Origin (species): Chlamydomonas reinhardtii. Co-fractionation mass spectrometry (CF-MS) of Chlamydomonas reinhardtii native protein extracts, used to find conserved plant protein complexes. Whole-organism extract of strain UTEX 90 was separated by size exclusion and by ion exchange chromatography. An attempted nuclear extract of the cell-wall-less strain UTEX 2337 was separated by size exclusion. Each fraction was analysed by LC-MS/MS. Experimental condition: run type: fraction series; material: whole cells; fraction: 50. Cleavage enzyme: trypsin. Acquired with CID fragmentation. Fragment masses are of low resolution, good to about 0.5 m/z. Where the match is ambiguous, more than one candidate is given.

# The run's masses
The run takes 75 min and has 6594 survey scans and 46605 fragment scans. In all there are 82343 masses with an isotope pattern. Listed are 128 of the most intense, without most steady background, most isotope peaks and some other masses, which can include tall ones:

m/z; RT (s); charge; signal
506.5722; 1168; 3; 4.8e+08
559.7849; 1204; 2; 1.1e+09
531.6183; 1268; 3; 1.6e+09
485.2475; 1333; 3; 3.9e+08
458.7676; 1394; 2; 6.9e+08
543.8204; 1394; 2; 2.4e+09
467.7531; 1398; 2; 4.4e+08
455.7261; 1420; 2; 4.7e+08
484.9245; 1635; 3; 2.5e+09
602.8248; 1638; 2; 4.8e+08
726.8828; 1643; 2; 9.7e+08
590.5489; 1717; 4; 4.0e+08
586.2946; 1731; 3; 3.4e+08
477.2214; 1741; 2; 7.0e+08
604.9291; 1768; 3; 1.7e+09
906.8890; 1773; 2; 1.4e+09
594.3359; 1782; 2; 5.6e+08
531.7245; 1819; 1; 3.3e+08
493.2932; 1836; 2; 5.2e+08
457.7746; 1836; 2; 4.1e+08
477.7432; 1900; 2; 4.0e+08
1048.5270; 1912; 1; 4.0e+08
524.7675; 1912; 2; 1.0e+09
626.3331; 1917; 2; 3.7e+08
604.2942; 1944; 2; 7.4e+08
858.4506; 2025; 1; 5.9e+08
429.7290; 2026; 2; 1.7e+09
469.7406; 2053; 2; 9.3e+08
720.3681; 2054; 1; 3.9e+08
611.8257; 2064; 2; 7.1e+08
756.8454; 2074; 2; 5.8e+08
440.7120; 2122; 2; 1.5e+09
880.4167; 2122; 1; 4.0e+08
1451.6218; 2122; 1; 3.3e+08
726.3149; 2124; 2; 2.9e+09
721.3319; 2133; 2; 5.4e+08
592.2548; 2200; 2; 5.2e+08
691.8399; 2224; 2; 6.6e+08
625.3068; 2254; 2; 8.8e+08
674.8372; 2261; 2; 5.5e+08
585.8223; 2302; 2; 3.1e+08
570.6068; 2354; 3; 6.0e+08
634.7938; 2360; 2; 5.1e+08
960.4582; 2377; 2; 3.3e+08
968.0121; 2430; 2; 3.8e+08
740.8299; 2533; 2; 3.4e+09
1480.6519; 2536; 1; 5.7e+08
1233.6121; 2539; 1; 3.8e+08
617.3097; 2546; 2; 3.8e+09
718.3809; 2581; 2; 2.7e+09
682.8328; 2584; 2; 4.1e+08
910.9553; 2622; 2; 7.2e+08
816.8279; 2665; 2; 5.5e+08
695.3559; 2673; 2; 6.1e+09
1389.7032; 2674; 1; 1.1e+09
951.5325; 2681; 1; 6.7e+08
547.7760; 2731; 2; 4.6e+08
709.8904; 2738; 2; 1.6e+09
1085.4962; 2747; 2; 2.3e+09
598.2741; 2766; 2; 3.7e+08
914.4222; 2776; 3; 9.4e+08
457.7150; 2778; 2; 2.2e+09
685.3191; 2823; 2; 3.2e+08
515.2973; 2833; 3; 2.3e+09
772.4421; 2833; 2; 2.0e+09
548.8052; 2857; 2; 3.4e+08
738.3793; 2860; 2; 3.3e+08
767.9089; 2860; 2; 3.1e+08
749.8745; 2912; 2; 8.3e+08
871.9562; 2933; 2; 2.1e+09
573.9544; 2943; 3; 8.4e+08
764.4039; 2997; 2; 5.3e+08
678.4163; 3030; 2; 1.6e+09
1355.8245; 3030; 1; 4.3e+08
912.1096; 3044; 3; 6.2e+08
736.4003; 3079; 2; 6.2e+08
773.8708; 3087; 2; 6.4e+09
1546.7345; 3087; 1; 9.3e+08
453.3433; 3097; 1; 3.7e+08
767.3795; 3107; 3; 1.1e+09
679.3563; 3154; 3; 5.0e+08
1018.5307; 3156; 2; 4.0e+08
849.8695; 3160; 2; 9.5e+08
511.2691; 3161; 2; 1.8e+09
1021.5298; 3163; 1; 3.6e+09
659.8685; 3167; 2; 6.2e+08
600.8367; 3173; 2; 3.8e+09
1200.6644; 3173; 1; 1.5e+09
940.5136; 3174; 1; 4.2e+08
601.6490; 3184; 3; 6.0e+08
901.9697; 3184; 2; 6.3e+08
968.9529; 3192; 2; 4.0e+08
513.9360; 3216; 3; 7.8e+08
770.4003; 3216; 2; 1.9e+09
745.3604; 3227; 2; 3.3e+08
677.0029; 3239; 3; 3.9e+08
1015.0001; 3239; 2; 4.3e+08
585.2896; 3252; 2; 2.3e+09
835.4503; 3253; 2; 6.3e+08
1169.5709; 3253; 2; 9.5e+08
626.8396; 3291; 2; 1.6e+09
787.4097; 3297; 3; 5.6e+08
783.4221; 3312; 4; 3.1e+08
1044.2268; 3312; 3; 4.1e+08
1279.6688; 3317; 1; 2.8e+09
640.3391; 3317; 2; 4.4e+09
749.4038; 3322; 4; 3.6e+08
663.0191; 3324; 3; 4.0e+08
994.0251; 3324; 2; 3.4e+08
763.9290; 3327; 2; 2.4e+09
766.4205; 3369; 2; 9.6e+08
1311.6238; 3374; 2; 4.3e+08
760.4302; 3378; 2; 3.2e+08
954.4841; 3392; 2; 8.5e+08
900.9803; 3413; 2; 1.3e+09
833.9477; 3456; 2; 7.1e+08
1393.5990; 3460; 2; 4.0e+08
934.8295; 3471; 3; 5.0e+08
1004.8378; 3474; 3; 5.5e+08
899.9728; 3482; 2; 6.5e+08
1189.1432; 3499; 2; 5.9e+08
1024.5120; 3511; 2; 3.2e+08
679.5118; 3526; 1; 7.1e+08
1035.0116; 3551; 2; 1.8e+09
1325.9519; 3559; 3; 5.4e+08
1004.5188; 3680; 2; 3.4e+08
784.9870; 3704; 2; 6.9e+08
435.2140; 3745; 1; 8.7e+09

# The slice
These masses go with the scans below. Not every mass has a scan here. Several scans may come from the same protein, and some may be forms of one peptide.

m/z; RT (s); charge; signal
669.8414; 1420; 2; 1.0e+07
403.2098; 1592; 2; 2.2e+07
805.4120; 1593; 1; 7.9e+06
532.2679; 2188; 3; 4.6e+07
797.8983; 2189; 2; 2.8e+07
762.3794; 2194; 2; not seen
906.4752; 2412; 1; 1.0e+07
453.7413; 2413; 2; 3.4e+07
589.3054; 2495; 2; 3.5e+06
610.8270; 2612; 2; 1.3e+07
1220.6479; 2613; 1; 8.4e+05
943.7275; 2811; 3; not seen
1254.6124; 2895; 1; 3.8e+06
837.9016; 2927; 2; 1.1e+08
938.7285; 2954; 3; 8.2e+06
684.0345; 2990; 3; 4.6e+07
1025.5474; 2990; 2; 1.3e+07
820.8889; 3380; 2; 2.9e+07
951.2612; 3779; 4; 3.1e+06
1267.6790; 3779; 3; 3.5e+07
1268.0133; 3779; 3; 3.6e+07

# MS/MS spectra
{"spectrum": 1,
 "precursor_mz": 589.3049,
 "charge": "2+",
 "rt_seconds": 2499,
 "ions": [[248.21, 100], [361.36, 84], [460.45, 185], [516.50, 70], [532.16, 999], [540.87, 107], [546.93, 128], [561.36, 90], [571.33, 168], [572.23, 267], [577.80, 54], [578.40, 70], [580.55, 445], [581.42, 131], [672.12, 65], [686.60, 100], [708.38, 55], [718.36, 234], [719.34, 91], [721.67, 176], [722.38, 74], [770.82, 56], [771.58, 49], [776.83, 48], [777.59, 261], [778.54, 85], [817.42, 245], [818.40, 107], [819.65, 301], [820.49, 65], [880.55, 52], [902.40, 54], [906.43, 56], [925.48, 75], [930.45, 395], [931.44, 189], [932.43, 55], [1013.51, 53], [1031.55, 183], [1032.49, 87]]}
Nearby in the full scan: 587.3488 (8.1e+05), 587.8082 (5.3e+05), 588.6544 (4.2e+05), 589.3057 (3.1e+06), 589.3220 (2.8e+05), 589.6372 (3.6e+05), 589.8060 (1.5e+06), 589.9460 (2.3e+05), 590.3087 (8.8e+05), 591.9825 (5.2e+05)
Best candidate: DRWMEVLTK
Confidence: 99%
Assigned peaks: {"y2": 248.21, "y3": 361.36, "y4": 460.45, "b8++": 516.50, "y8++": 532.16, "b4-H2O": 571.33, "b4-NH3": 572.23, "prec-H2O++": 580.55, "b5": 718.36, "b5 isotope": 719.34, "b6": 817.42, "b6 isotope": 818.40, "y7": 906.43, "b7": 930.45, "b7 isotope": 931.44, "b8-H2O": 1013.51, "b8": 1031.55, "b8 isotope": 1032.49}

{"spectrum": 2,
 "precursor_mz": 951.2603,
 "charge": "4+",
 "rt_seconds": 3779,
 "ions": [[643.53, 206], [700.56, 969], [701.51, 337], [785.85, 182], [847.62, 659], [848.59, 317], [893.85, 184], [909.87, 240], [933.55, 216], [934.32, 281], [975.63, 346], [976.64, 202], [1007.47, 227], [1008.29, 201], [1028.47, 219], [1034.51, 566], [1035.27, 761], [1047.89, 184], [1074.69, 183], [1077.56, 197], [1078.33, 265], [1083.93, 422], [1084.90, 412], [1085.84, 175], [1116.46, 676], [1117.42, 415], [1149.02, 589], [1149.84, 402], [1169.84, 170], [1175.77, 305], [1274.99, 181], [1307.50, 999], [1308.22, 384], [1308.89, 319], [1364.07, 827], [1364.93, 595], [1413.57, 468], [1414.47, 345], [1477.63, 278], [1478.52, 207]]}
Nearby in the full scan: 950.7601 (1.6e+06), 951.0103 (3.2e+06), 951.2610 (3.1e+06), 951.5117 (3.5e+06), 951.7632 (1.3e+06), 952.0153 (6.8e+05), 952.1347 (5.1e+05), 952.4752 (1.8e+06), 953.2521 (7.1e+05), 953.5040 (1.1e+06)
Best candidate: LYFEPITVEDVLNVIEAERPEGVIVQFGGQTPLK selected as M+2
Confidence: 75%
Alternative assignments: LYFEPITVEDVLN[Deamidated]VIEAERPEGVIVQFGGQTPLK selected as M+1 (10%)
Assigned peaks, assuming the first: {"y6": 643.53, "y7": 700.56, "y7 isotope": 701.51, "y15++": 785.85, "y8": 847.62, "y8 isotope": 848.59, "y9": 975.63, "y9 isotope": 976.64, "y19++": 1028.47, "y10": 1074.69, "b19++": 1116.46, "y32+++": 1175.77, "b23++": 1307.50, "b24++": 1364.07, "b25++": 1413.57, "b26++": 1477.63}

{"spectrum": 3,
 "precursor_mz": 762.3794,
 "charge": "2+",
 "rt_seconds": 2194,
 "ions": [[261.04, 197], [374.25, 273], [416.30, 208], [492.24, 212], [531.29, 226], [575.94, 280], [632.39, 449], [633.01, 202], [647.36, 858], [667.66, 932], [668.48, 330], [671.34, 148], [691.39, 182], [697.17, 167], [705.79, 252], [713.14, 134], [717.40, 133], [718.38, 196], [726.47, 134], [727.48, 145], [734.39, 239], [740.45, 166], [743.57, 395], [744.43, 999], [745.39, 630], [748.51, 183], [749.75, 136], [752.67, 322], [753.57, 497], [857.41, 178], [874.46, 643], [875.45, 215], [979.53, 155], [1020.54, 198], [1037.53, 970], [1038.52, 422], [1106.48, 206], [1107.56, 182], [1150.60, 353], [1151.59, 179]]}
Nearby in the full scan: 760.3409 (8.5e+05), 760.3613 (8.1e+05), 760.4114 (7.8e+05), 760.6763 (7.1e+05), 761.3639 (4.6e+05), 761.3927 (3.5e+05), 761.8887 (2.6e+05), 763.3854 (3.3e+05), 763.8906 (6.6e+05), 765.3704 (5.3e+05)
Best candidate: MEILYNNDDLKR
Confidence: 99%
Assigned peaks: {"b2": 261.04, "b3": 374.25, "y3": 416.30, "y4": 531.29, "y9++": 575.94, "y10++ or b5-H2O": 632.39, "y11++": 697.17, "prec-H2O++": 753.57, "y7-NH3": 857.41, "y7": 874.46, "y7 isotope": 875.45, "y8-NH3": 1020.54, "y8": 1037.53, "y8 isotope": 1038.52, "y9": 1150.60, "y9 isotope": 1151.59}

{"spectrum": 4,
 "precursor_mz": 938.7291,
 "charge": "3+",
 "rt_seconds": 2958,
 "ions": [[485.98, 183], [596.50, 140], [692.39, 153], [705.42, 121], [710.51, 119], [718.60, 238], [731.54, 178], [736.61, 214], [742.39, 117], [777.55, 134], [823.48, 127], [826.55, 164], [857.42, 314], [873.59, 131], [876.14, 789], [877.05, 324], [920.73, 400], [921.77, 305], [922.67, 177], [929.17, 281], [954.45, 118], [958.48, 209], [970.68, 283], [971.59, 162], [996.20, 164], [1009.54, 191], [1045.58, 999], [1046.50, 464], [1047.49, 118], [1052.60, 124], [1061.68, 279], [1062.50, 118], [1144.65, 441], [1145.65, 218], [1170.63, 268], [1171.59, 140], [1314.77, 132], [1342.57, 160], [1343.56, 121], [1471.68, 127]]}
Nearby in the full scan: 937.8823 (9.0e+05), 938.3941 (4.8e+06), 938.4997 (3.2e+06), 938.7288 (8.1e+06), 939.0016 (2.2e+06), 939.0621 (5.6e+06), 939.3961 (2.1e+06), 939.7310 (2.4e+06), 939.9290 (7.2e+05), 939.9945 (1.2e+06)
Best candidate: QGYETIMMNC[Carbamidomethyl]NPETVSTDYDTSTR selected as M+1
Confidence: 90%
Assigned peaks: {"b6": 692.39, "y13++": 736.61, "y6": 742.39, "b7": 823.48, "b14-H2O++": 826.55, "y7": 857.42, "y15++": 873.59, "b15-H2O++": 876.14, "b8": 954.45, "y8": 958.48, "y17++": 996.20, "y9": 1045.58, "y9 isotope": 1046.50, "y18-H2O++": 1052.60, "y18++": 1061.68, "y10": 1144.65, "y10 isotope": 1145.65, "y22++": 1314.77, "b11": 1342.57, "b11 isotope": 1343.56, "y13": 1471.68}

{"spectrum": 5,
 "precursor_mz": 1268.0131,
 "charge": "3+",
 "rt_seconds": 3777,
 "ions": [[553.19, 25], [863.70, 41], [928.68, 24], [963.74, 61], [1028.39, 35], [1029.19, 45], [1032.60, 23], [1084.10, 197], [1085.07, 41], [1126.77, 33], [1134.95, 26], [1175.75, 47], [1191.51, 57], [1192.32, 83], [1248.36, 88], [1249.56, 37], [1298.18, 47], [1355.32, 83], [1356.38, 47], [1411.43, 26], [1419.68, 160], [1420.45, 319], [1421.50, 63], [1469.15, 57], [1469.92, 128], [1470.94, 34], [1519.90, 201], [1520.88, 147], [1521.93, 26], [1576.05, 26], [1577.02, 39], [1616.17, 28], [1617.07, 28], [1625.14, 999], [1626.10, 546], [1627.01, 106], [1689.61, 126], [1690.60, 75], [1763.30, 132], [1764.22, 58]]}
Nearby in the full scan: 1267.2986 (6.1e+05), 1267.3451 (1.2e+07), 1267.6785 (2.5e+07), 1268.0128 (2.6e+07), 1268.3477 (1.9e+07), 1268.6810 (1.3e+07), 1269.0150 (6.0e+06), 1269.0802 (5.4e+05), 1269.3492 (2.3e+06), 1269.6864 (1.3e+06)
Best candidate: LYFEPITVEDVLNVIEAERPEGVIVQ[Deamidated]FGGQTPLK selected as M+1
Confidence: 40%
Alternative assignments: LYFEPITVEDVLNVIEAERPEGVIVQFGGQ[Deamidated]TPLK selected as M+1 (35%); LYFEPITVEDVLN[Deamidated]VIEAERPEGVIVQFGGQTPLK selected as M+1 (5%)
Assigned peaks, assuming the first: {"b4": 553.19, "y17++": 928.68, "y19++": 1028.39, "y21++": 1134.95, "y32+++": 1175.75, "y22++": 1191.51, "y23++": 1248.36, "b12 or y26++": 1419.68, "y28++": 1519.90, "y30++": 1625.14, "y31++": 1689.61, "y32++": 1763.30}

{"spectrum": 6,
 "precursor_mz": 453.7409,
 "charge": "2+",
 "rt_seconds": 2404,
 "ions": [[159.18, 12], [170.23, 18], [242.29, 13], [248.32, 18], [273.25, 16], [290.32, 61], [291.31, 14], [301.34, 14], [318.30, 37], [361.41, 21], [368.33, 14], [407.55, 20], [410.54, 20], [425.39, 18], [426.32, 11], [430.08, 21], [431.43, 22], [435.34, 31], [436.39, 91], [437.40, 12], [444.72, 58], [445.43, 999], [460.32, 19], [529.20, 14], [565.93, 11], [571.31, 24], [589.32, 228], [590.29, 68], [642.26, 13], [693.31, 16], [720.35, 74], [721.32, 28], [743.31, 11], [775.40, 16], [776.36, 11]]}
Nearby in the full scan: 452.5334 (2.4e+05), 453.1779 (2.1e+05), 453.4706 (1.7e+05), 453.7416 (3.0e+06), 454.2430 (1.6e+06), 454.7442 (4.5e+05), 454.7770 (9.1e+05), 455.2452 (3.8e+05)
Best candidate: WMEVLTK
Confidence: 99%
Assigned peaks: {"a2": 290.32, "b2": 318.30, "y3": 361.41, "prec-H2O++": 444.72, "y5-H2O": 571.31, "y5": 589.32, "y5 isotope": 590.29, "y6": 720.35, "y6 isotope": 721.32}

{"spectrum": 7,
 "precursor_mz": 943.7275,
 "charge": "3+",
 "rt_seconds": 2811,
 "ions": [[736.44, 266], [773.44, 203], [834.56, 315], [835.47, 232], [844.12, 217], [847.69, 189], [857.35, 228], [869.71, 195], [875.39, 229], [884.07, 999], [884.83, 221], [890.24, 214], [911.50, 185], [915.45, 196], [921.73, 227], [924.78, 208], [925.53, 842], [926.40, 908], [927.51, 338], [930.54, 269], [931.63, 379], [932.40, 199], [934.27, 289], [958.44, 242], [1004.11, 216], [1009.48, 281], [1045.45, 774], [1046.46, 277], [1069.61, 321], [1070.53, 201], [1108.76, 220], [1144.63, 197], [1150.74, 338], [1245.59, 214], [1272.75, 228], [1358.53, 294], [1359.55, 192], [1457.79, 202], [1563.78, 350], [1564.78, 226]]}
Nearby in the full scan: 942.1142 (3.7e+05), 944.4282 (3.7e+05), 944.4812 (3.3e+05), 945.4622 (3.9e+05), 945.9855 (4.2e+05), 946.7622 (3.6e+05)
Best candidate: QGYETIMM[Oxidation]NC[Carbamidomethyl]NPETVSTDYDTSTR
Confidence: 60%
Alternative assignments: QGYETIM[Oxidation]MNC[Carbamidomethyl]NPETVSTDYDTSTR (25%)
Assigned peaks, assuming the first: {"y13++": 736.44, "b14-H2O++": 834.56, "y7": 857.35, "b15-H2O++": 884.07, "y16++": 930.54, "y8": 958.44, "y17++": 1004.11, "y9": 1045.45, "y9 isotope": 1046.46, "y18++": 1069.61, "y10": 1144.63, "y11": 1245.59, "b11": 1358.53, "b11 isotope": 1359.55}

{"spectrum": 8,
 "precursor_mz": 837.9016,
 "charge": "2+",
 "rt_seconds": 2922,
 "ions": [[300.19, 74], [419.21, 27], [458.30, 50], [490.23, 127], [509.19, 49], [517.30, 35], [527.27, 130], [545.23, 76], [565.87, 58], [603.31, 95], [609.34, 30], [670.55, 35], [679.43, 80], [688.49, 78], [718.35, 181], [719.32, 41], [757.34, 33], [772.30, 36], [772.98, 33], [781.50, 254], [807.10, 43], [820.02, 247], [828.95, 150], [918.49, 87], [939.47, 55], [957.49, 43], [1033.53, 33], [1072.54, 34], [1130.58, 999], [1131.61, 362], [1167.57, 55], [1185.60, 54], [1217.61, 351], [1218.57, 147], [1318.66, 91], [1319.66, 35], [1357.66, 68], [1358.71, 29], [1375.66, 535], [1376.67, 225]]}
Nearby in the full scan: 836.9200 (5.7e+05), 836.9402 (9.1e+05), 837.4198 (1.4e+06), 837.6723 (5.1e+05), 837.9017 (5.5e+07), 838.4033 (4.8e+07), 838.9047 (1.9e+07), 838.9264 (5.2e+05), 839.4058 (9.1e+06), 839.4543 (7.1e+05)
Best candidate: IWGTSPDSIDIAEDR
Confidence: 99%
Assigned peaks: {"b2": 300.19, "y3": 419.21, "b4": 458.30, "y4": 490.23, "b5-H2O": 527.27, "b5": 545.23, "y10++": 565.87, "y5": 603.31, "y11++": 609.34, "y13-H2O++": 679.43, "y13++": 688.49, "y6": 718.35, "y6 isotope": 719.32, "b7": 757.34, "y14++": 781.50, "prec-H2O++": 828.95, "y8": 918.49, "b9-H2O": 939.47, "b9": 957.49, "y9": 1033.53, "b10": 1072.54, "y10": 1130.58, "y10 isotope": 1131.61, "b11-H2O": 1167.57, "b11": 1185.60, "y11": 1217.61, "y11 isotope": 1218.57, "y12": 1318.66, "y12 isotope": 1319.66, "y13": 1375.66, "y13 isotope": 1376.67}

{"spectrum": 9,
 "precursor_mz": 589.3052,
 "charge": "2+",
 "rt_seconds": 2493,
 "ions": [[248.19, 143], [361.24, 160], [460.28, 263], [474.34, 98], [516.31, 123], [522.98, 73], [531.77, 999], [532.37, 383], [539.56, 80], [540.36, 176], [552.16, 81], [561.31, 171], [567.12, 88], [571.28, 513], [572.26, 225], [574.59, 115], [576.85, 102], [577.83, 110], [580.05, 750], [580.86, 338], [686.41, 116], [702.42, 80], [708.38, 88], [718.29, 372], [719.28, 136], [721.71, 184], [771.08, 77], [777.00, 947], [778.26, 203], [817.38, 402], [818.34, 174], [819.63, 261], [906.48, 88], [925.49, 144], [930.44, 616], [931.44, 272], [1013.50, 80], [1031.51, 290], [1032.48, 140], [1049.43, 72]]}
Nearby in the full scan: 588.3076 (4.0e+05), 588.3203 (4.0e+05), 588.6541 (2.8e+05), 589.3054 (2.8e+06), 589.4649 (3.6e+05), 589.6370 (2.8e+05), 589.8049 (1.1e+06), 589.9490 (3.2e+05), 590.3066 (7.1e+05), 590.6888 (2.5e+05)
The same precursor as scan 1 and at about the same time. The peaks in common include that scan's b7, b8, b8++, y2, y3, y4, y7 and y8++.
Best candidate: DRWMEVLTK
Confidence: 99%
Assigned peaks: {"y2": 248.19, "y3": 361.24, "y4": 460.28, "b8++": 516.31, "y8-H2O++": 522.98, "y8++": 531.77, "b4-H2O": 571.28, "prec-H2O++": 580.05, "y6-H2O": 702.42, "b5": 718.29, "b5 isotope": 719.28, "b6": 817.38, "b6 isotope": 818.34, "y7": 906.48, "b7": 930.44, "b7 isotope": 931.44, "b8-H2O": 1013.50, "b8": 1031.51, "b8 isotope": 1032.48}

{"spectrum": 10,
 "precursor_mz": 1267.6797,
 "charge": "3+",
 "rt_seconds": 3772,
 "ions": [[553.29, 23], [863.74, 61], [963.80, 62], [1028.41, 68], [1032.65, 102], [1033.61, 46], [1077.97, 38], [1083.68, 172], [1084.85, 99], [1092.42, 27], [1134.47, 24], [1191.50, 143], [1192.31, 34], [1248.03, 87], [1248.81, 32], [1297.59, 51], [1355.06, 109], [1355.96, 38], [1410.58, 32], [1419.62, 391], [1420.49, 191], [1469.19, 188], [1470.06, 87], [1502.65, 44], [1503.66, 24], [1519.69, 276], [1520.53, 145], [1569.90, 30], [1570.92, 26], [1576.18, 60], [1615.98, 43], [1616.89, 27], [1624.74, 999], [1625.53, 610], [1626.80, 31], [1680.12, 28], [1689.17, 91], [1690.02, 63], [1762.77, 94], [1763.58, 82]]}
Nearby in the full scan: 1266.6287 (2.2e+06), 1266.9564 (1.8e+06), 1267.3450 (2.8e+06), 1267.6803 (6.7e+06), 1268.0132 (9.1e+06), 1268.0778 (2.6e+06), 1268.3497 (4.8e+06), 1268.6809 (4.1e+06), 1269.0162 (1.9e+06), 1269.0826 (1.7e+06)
Best candidate: LYFEPITVEDVLN[Deamidated]VIEAERPEGVIVQFGGQTPLK
Confidence: 35%
Alternative assignments: LYFEPITVEDVLNVIEAERPEGVIVQ[Deamidated]FGGQTPLK (25%); LYFEPITVEDVLNVIEAERPEGVIVQFGGQ[Deamidated]TPLK (20%); LYFEPITVEDVLNVIEAERPEGVIVQFGGQTPLK selected as M+1 (5%)
Assigned peaks, assuming the first: {"b4": 553.29, "y16++": 863.74, "y19++": 1028.41, "y30+++": 1083.68, "b9": 1092.42, "y21++": 1134.47, "y22++": 1191.50, "y23++": 1248.03, "y24++": 1297.59, "y25++ or b24-H2O++": 1355.06, "b12 or y26++": 1419.62, "y28++": 1519.69, "y15": 1569.90, "y15 isotope": 1570.92, "y29++": 1576.18, "y30++": 1624.74, "y31++": 1689.17}

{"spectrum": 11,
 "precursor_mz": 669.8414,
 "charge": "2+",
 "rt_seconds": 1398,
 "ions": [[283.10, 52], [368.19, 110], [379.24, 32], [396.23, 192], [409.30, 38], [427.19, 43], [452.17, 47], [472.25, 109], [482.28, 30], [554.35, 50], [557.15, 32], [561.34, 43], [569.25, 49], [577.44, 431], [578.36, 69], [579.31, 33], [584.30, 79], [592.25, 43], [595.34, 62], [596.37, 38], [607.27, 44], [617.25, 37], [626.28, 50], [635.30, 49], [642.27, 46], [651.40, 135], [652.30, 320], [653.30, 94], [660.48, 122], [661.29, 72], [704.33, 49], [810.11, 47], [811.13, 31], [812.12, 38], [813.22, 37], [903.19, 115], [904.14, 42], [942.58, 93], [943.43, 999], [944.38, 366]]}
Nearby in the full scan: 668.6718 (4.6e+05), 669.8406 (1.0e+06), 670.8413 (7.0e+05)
Best candidate: ANPIPAASGN[Deamidated]GNVR
Confidence: 65%
Alternative assignments: ANPIPAASGNGN[Deamidated]VR (5%)
Assigned peaks, assuming the first: {"b3": 283.10, "a4": 368.19, "b4": 396.23, "y4-H2O": 427.19, "y10++": 472.25, "y12++": 577.44, "y6": 617.25, "b7": 635.30, "prec-H2O++": 660.48, "y10": 943.43, "y10 isotope": 944.38}

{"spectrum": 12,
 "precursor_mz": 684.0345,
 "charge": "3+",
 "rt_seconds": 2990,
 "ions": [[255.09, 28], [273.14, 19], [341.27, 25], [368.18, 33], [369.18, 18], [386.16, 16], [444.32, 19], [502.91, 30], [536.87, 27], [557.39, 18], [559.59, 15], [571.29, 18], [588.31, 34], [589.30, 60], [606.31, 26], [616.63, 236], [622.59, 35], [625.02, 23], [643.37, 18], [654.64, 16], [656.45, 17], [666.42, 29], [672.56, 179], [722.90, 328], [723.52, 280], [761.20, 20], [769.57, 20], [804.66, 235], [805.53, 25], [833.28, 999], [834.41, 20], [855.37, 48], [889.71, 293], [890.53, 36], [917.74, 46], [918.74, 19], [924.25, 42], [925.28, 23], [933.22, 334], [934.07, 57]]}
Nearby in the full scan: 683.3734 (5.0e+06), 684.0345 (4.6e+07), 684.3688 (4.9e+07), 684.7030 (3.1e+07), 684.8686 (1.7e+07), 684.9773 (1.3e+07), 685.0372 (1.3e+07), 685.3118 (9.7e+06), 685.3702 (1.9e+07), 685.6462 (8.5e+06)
Best candidate: ANSLGYPVMIRPSYVLGGR
Confidence: 90%
Assigned peaks: {"b3-H2O": 255.09, "b4-H2O": 368.18, "y9++": 502.91, "y14+++": 536.87, "b6-H2O": 588.31, "b6-NH3": 589.30, "b6": 606.31, "y17+++": 622.59, "y11++": 625.02, "y13++": 722.90, "y14++": 804.66, "y15++": 833.28, "y16++": 889.71, "y17++": 933.22}

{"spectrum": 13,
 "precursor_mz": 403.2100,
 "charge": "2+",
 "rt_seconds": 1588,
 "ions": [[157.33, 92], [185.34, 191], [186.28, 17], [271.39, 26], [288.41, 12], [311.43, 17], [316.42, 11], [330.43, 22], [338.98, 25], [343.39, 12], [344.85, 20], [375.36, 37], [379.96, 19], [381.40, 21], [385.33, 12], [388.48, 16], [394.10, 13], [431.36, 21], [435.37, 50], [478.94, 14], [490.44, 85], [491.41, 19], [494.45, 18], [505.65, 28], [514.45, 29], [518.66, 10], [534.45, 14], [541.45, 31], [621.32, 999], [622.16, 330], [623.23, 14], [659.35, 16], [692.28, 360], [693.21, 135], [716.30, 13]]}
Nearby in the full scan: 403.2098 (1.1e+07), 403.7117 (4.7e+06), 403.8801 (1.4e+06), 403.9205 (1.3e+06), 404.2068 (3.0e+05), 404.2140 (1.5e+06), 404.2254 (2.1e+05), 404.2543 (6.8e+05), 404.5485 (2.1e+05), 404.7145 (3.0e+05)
Best candidate: IAMDLDK
Confidence: 99%
Assigned peaks: {"a2": 157.33, "b2": 185.34, "y3": 375.36, "b4": 431.36, "y4": 490.44, "y4 isotope": 491.41, "y5": 621.32, "y5 isotope": 622.16, "y6": 692.28, "y6 isotope": 693.21}

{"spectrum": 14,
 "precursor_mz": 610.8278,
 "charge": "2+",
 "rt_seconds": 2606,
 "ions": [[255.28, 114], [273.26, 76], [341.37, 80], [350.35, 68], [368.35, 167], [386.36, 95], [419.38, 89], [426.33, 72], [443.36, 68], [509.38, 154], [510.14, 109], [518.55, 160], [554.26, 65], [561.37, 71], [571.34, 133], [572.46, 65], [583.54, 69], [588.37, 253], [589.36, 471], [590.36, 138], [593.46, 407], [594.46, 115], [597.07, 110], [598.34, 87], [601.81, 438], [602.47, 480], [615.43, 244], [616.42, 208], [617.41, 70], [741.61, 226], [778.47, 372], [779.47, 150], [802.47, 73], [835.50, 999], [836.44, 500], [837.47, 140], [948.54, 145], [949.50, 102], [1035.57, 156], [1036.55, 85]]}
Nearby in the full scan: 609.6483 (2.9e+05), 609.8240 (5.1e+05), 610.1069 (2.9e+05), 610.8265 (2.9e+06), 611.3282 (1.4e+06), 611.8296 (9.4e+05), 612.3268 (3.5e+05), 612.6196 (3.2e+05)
Best candidate: ANSLGYPVMIR
Confidence: 99%
Assigned peaks: {"b3-H2O": 255.28, "b3": 273.26, "b4-H2O": 368.35, "b4": 386.36, "y3": 419.38, "b5-NH3": 426.33, "b5": 443.36, "y9-H2O++": 509.38, "y9++ or y4": 518.55, "b6-H2O": 588.37, "y5-NH3": 598.34, "prec-H2O++": 601.81, "y5": 615.43, "y6": 778.47, "y6 isotope": 779.47, "b8": 802.47, "y7": 835.50, "y7 isotope": 836.44, "y8": 948.54, "y8 isotope": 949.50, "y9": 1035.57, "y9 isotope": 1036.55}

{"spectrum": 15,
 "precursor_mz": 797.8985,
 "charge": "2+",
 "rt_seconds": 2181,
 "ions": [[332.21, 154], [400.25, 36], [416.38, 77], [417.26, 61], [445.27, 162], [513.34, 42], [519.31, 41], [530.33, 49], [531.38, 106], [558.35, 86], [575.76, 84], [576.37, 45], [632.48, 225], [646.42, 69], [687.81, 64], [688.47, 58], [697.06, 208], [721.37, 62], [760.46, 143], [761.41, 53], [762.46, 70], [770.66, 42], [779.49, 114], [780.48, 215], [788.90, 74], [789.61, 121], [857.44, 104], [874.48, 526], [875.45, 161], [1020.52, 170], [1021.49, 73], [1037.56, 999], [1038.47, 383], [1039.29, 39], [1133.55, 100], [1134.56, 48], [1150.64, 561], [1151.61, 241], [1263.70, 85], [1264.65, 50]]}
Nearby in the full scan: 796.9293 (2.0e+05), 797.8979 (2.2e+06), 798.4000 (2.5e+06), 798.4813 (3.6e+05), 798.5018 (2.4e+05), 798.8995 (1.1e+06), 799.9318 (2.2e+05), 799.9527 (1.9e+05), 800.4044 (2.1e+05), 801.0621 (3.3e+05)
Compared with scan 3, this peptide measures about 71.04 Da heavier. Recurring here: scan 3's y3, y4, y7, y8, y9, y9++ and y11++. Shifted by that mass: scan 3's b2 to 332.21 (b3 here), b3 to 445.27 (b4 here).
Best candidate: AMEILYNNDDLKR
Confidence: 99%
Assigned peaks: {"b3": 332.21, "y3": 416.38, "b4": 445.27, "y4-H2O": 513.34, "y8++": 519.31, "a5": 530.33, "y4": 531.38, "b5": 558.35, "y9++": 575.76, "y10++": 632.48, "y5": 646.42, "y11++": 697.06, "b6": 721.37, "y6": 760.46, "y6 isotope": 761.41, "y12++": 762.46, "prec-H2O++": 788.90, "y7-NH3": 857.44, "y7": 874.48, "y7 isotope": 875.45, "y8-NH3": 1020.52, "y8-NH3 isotope": 1021.49, "y8": 1037.56, "y8 isotope": 1038.47, "y9-NH3": 1133.55, "y9-NH3 isotope": 1134.56, "y9": 1150.64, "y9 isotope": 1151.61, "y10": 1263.70}

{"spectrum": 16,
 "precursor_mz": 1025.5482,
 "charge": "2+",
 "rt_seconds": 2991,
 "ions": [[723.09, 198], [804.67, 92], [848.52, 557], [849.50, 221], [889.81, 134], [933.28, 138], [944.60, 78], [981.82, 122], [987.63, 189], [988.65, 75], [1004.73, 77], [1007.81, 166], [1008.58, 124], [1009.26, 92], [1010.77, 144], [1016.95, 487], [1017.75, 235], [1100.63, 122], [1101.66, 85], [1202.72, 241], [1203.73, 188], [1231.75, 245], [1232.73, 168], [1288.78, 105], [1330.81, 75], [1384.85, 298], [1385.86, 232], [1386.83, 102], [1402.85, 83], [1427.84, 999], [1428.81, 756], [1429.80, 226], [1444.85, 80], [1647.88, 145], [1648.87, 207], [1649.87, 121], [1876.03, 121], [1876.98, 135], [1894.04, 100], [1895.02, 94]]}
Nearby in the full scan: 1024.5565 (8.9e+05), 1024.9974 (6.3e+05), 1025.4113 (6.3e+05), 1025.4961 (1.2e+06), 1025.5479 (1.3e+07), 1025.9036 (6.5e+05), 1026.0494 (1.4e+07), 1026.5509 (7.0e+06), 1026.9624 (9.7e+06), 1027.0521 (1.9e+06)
Same neutral mass as scan 12, in a different charge state and at about the same time. Recurring here: scan 12's y13++, y14++ and y16++.
Best candidate: ANSLGYPVMIRPSYVLGGR
Confidence: 99%
Assigned peaks: {"y13++": 723.09, "y14++": 804.67, "y8": 848.52, "y8 isotope": 849.50, "y16++": 889.81, "y17++ or b9": 933.28, "y9-NH3": 987.63, "y9-NH3 isotope": 988.65, "y9": 1004.73, "prec-H2O++": 1016.95, "y10-NH3": 1100.63, "y10-NH3 isotope": 1101.66, "b11": 1202.72, "b11 isotope": 1203.73, "y11-NH3": 1231.75, "y11-NH3 isotope": 1232.73, "y12-NH3": 1330.81, "y13-NH3": 1427.84, "y13-NH3 isotope": 1428.81, "y13": 1444.85, "y15-NH3": 1647.88, "b15": 1648.87, "b15 isotope": 1649.87, "b18": 1876.03, "b18 isotope": 1876.98}

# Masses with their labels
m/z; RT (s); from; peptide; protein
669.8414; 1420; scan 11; ANPIPAASGN[Deamidated]GNVR (uncertain); Carbamoyl phosphate synthase arginine-specific large chain, chloroplastic (A0A2K3DGA4), if the peptide is right
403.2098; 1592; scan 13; IAMDLDK; Carbamoyl phosphate synthase arginine-specific large chain, chloroplastic (A0A2K3DGA4)
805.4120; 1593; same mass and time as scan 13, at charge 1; IAMDLDK; Carbamoyl phosphate synthase arginine-specific large chain, chloroplastic (A0A2K3DGA4)
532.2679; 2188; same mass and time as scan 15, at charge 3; AMEILYNNDDLKR; Carbamoyl phosphate synthase arginine-specific large chain, chloroplastic (A0A2K3DGA4)
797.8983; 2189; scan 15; AMEILYNNDDLKR; Carbamoyl phosphate synthase arginine-specific large chain, chloroplastic (A0A2K3DGA4)
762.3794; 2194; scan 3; MEILYNNDDLKR; Carbamoyl phosphate synthase arginine-specific large chain, chloroplastic (A0A2K3DGA4)
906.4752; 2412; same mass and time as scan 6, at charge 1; WMEVLTK; Carbamoyl phosphate synthase arginine-specific large chain, chloroplastic (A0A2K3DGA4)
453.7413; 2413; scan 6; WMEVLTK; Carbamoyl phosphate synthase arginine-specific large chain, chloroplastic (A0A2K3DGA4)
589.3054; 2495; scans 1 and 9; DRWMEVLTK; Carbamoyl phosphate synthase arginine-specific large chain, chloroplastic (A0A2K3DGA4)
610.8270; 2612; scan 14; ANSLGYPVMIR; Carbamoyl phosphate synthase arginine-specific large chain, chloroplastic (A0A2K3DGA4)
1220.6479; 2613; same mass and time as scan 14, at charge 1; ANSLGYPVMIR; Carbamoyl phosphate synthase arginine-specific large chain, chloroplastic (A0A2K3DGA4)
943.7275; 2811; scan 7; QGYETIMM[Oxidation]NC[Carbamidomethyl]NPETVSTDYDTSTR (site uncertain); Carbamoyl phosphate synthase arginine-specific large chain, chloroplastic (A0A2K3DGA4)
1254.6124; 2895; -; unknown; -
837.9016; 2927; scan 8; IWGTSPDSIDIAEDR; Carbamoyl phosphate synthase arginine-specific large chain, chloroplastic (A0A2K3DGA4)
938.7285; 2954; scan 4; QGYETIMMNC[Carbamidomethyl]NPETVSTDYDTSTR selected as M+1; Carbamoyl phosphate synthase arginine-specific large chain, chloroplastic (A0A2K3DGA4)
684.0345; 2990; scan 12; ANSLGYPVMIRPSYVLGGR; Carbamoyl phosphate synthase arginine-specific large chain, chloroplastic (A0A2K3DGA4)
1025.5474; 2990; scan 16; ANSLGYPVMIRPSYVLGGR; Carbamoyl phosphate synthase arginine-specific large chain, chloroplastic (A0A2K3DGA4)
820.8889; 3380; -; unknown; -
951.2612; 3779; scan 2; LYFEPITVEDVLNVIEAERPEGVIVQFGGQTPLK selected as M+2 (uncertain); Carbamoyl phosphate synthase arginine-specific large chain, chloroplastic (A0A2K3DGA4)
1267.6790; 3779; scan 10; LYFEPITVEDVLN[Deamidated]VIEAERPEGVIVQFGGQTPLK (uncertain); Carbamoyl phosphate synthase arginine-specific large chain, chloroplastic (A0A2K3DGA4)
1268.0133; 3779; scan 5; LYFEPITVEDVLNVIEAERPEGVIVQ[Deamidated]FGGQTPLK selected as M+1 (only a guess); Carbamoyl phosphate synthase arginine-specific large chain, chloroplastic (A0A2K3DGA4), if the peptide is right

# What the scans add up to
- Scans 1, 2, 3, 4, 6, 7, 8, 9, 10, 12, 13, 14, 15 and 16: 10 peptides of Carbamoyl phosphate synthase arginine-specific large chain, chloroplastic (CHLRE_08g358580v5, A0A2K3DGA4). These scans cover residues 670-734, 752-775 and 796-827 of its 1177 residues. Scans 5 and 11 may belong here too.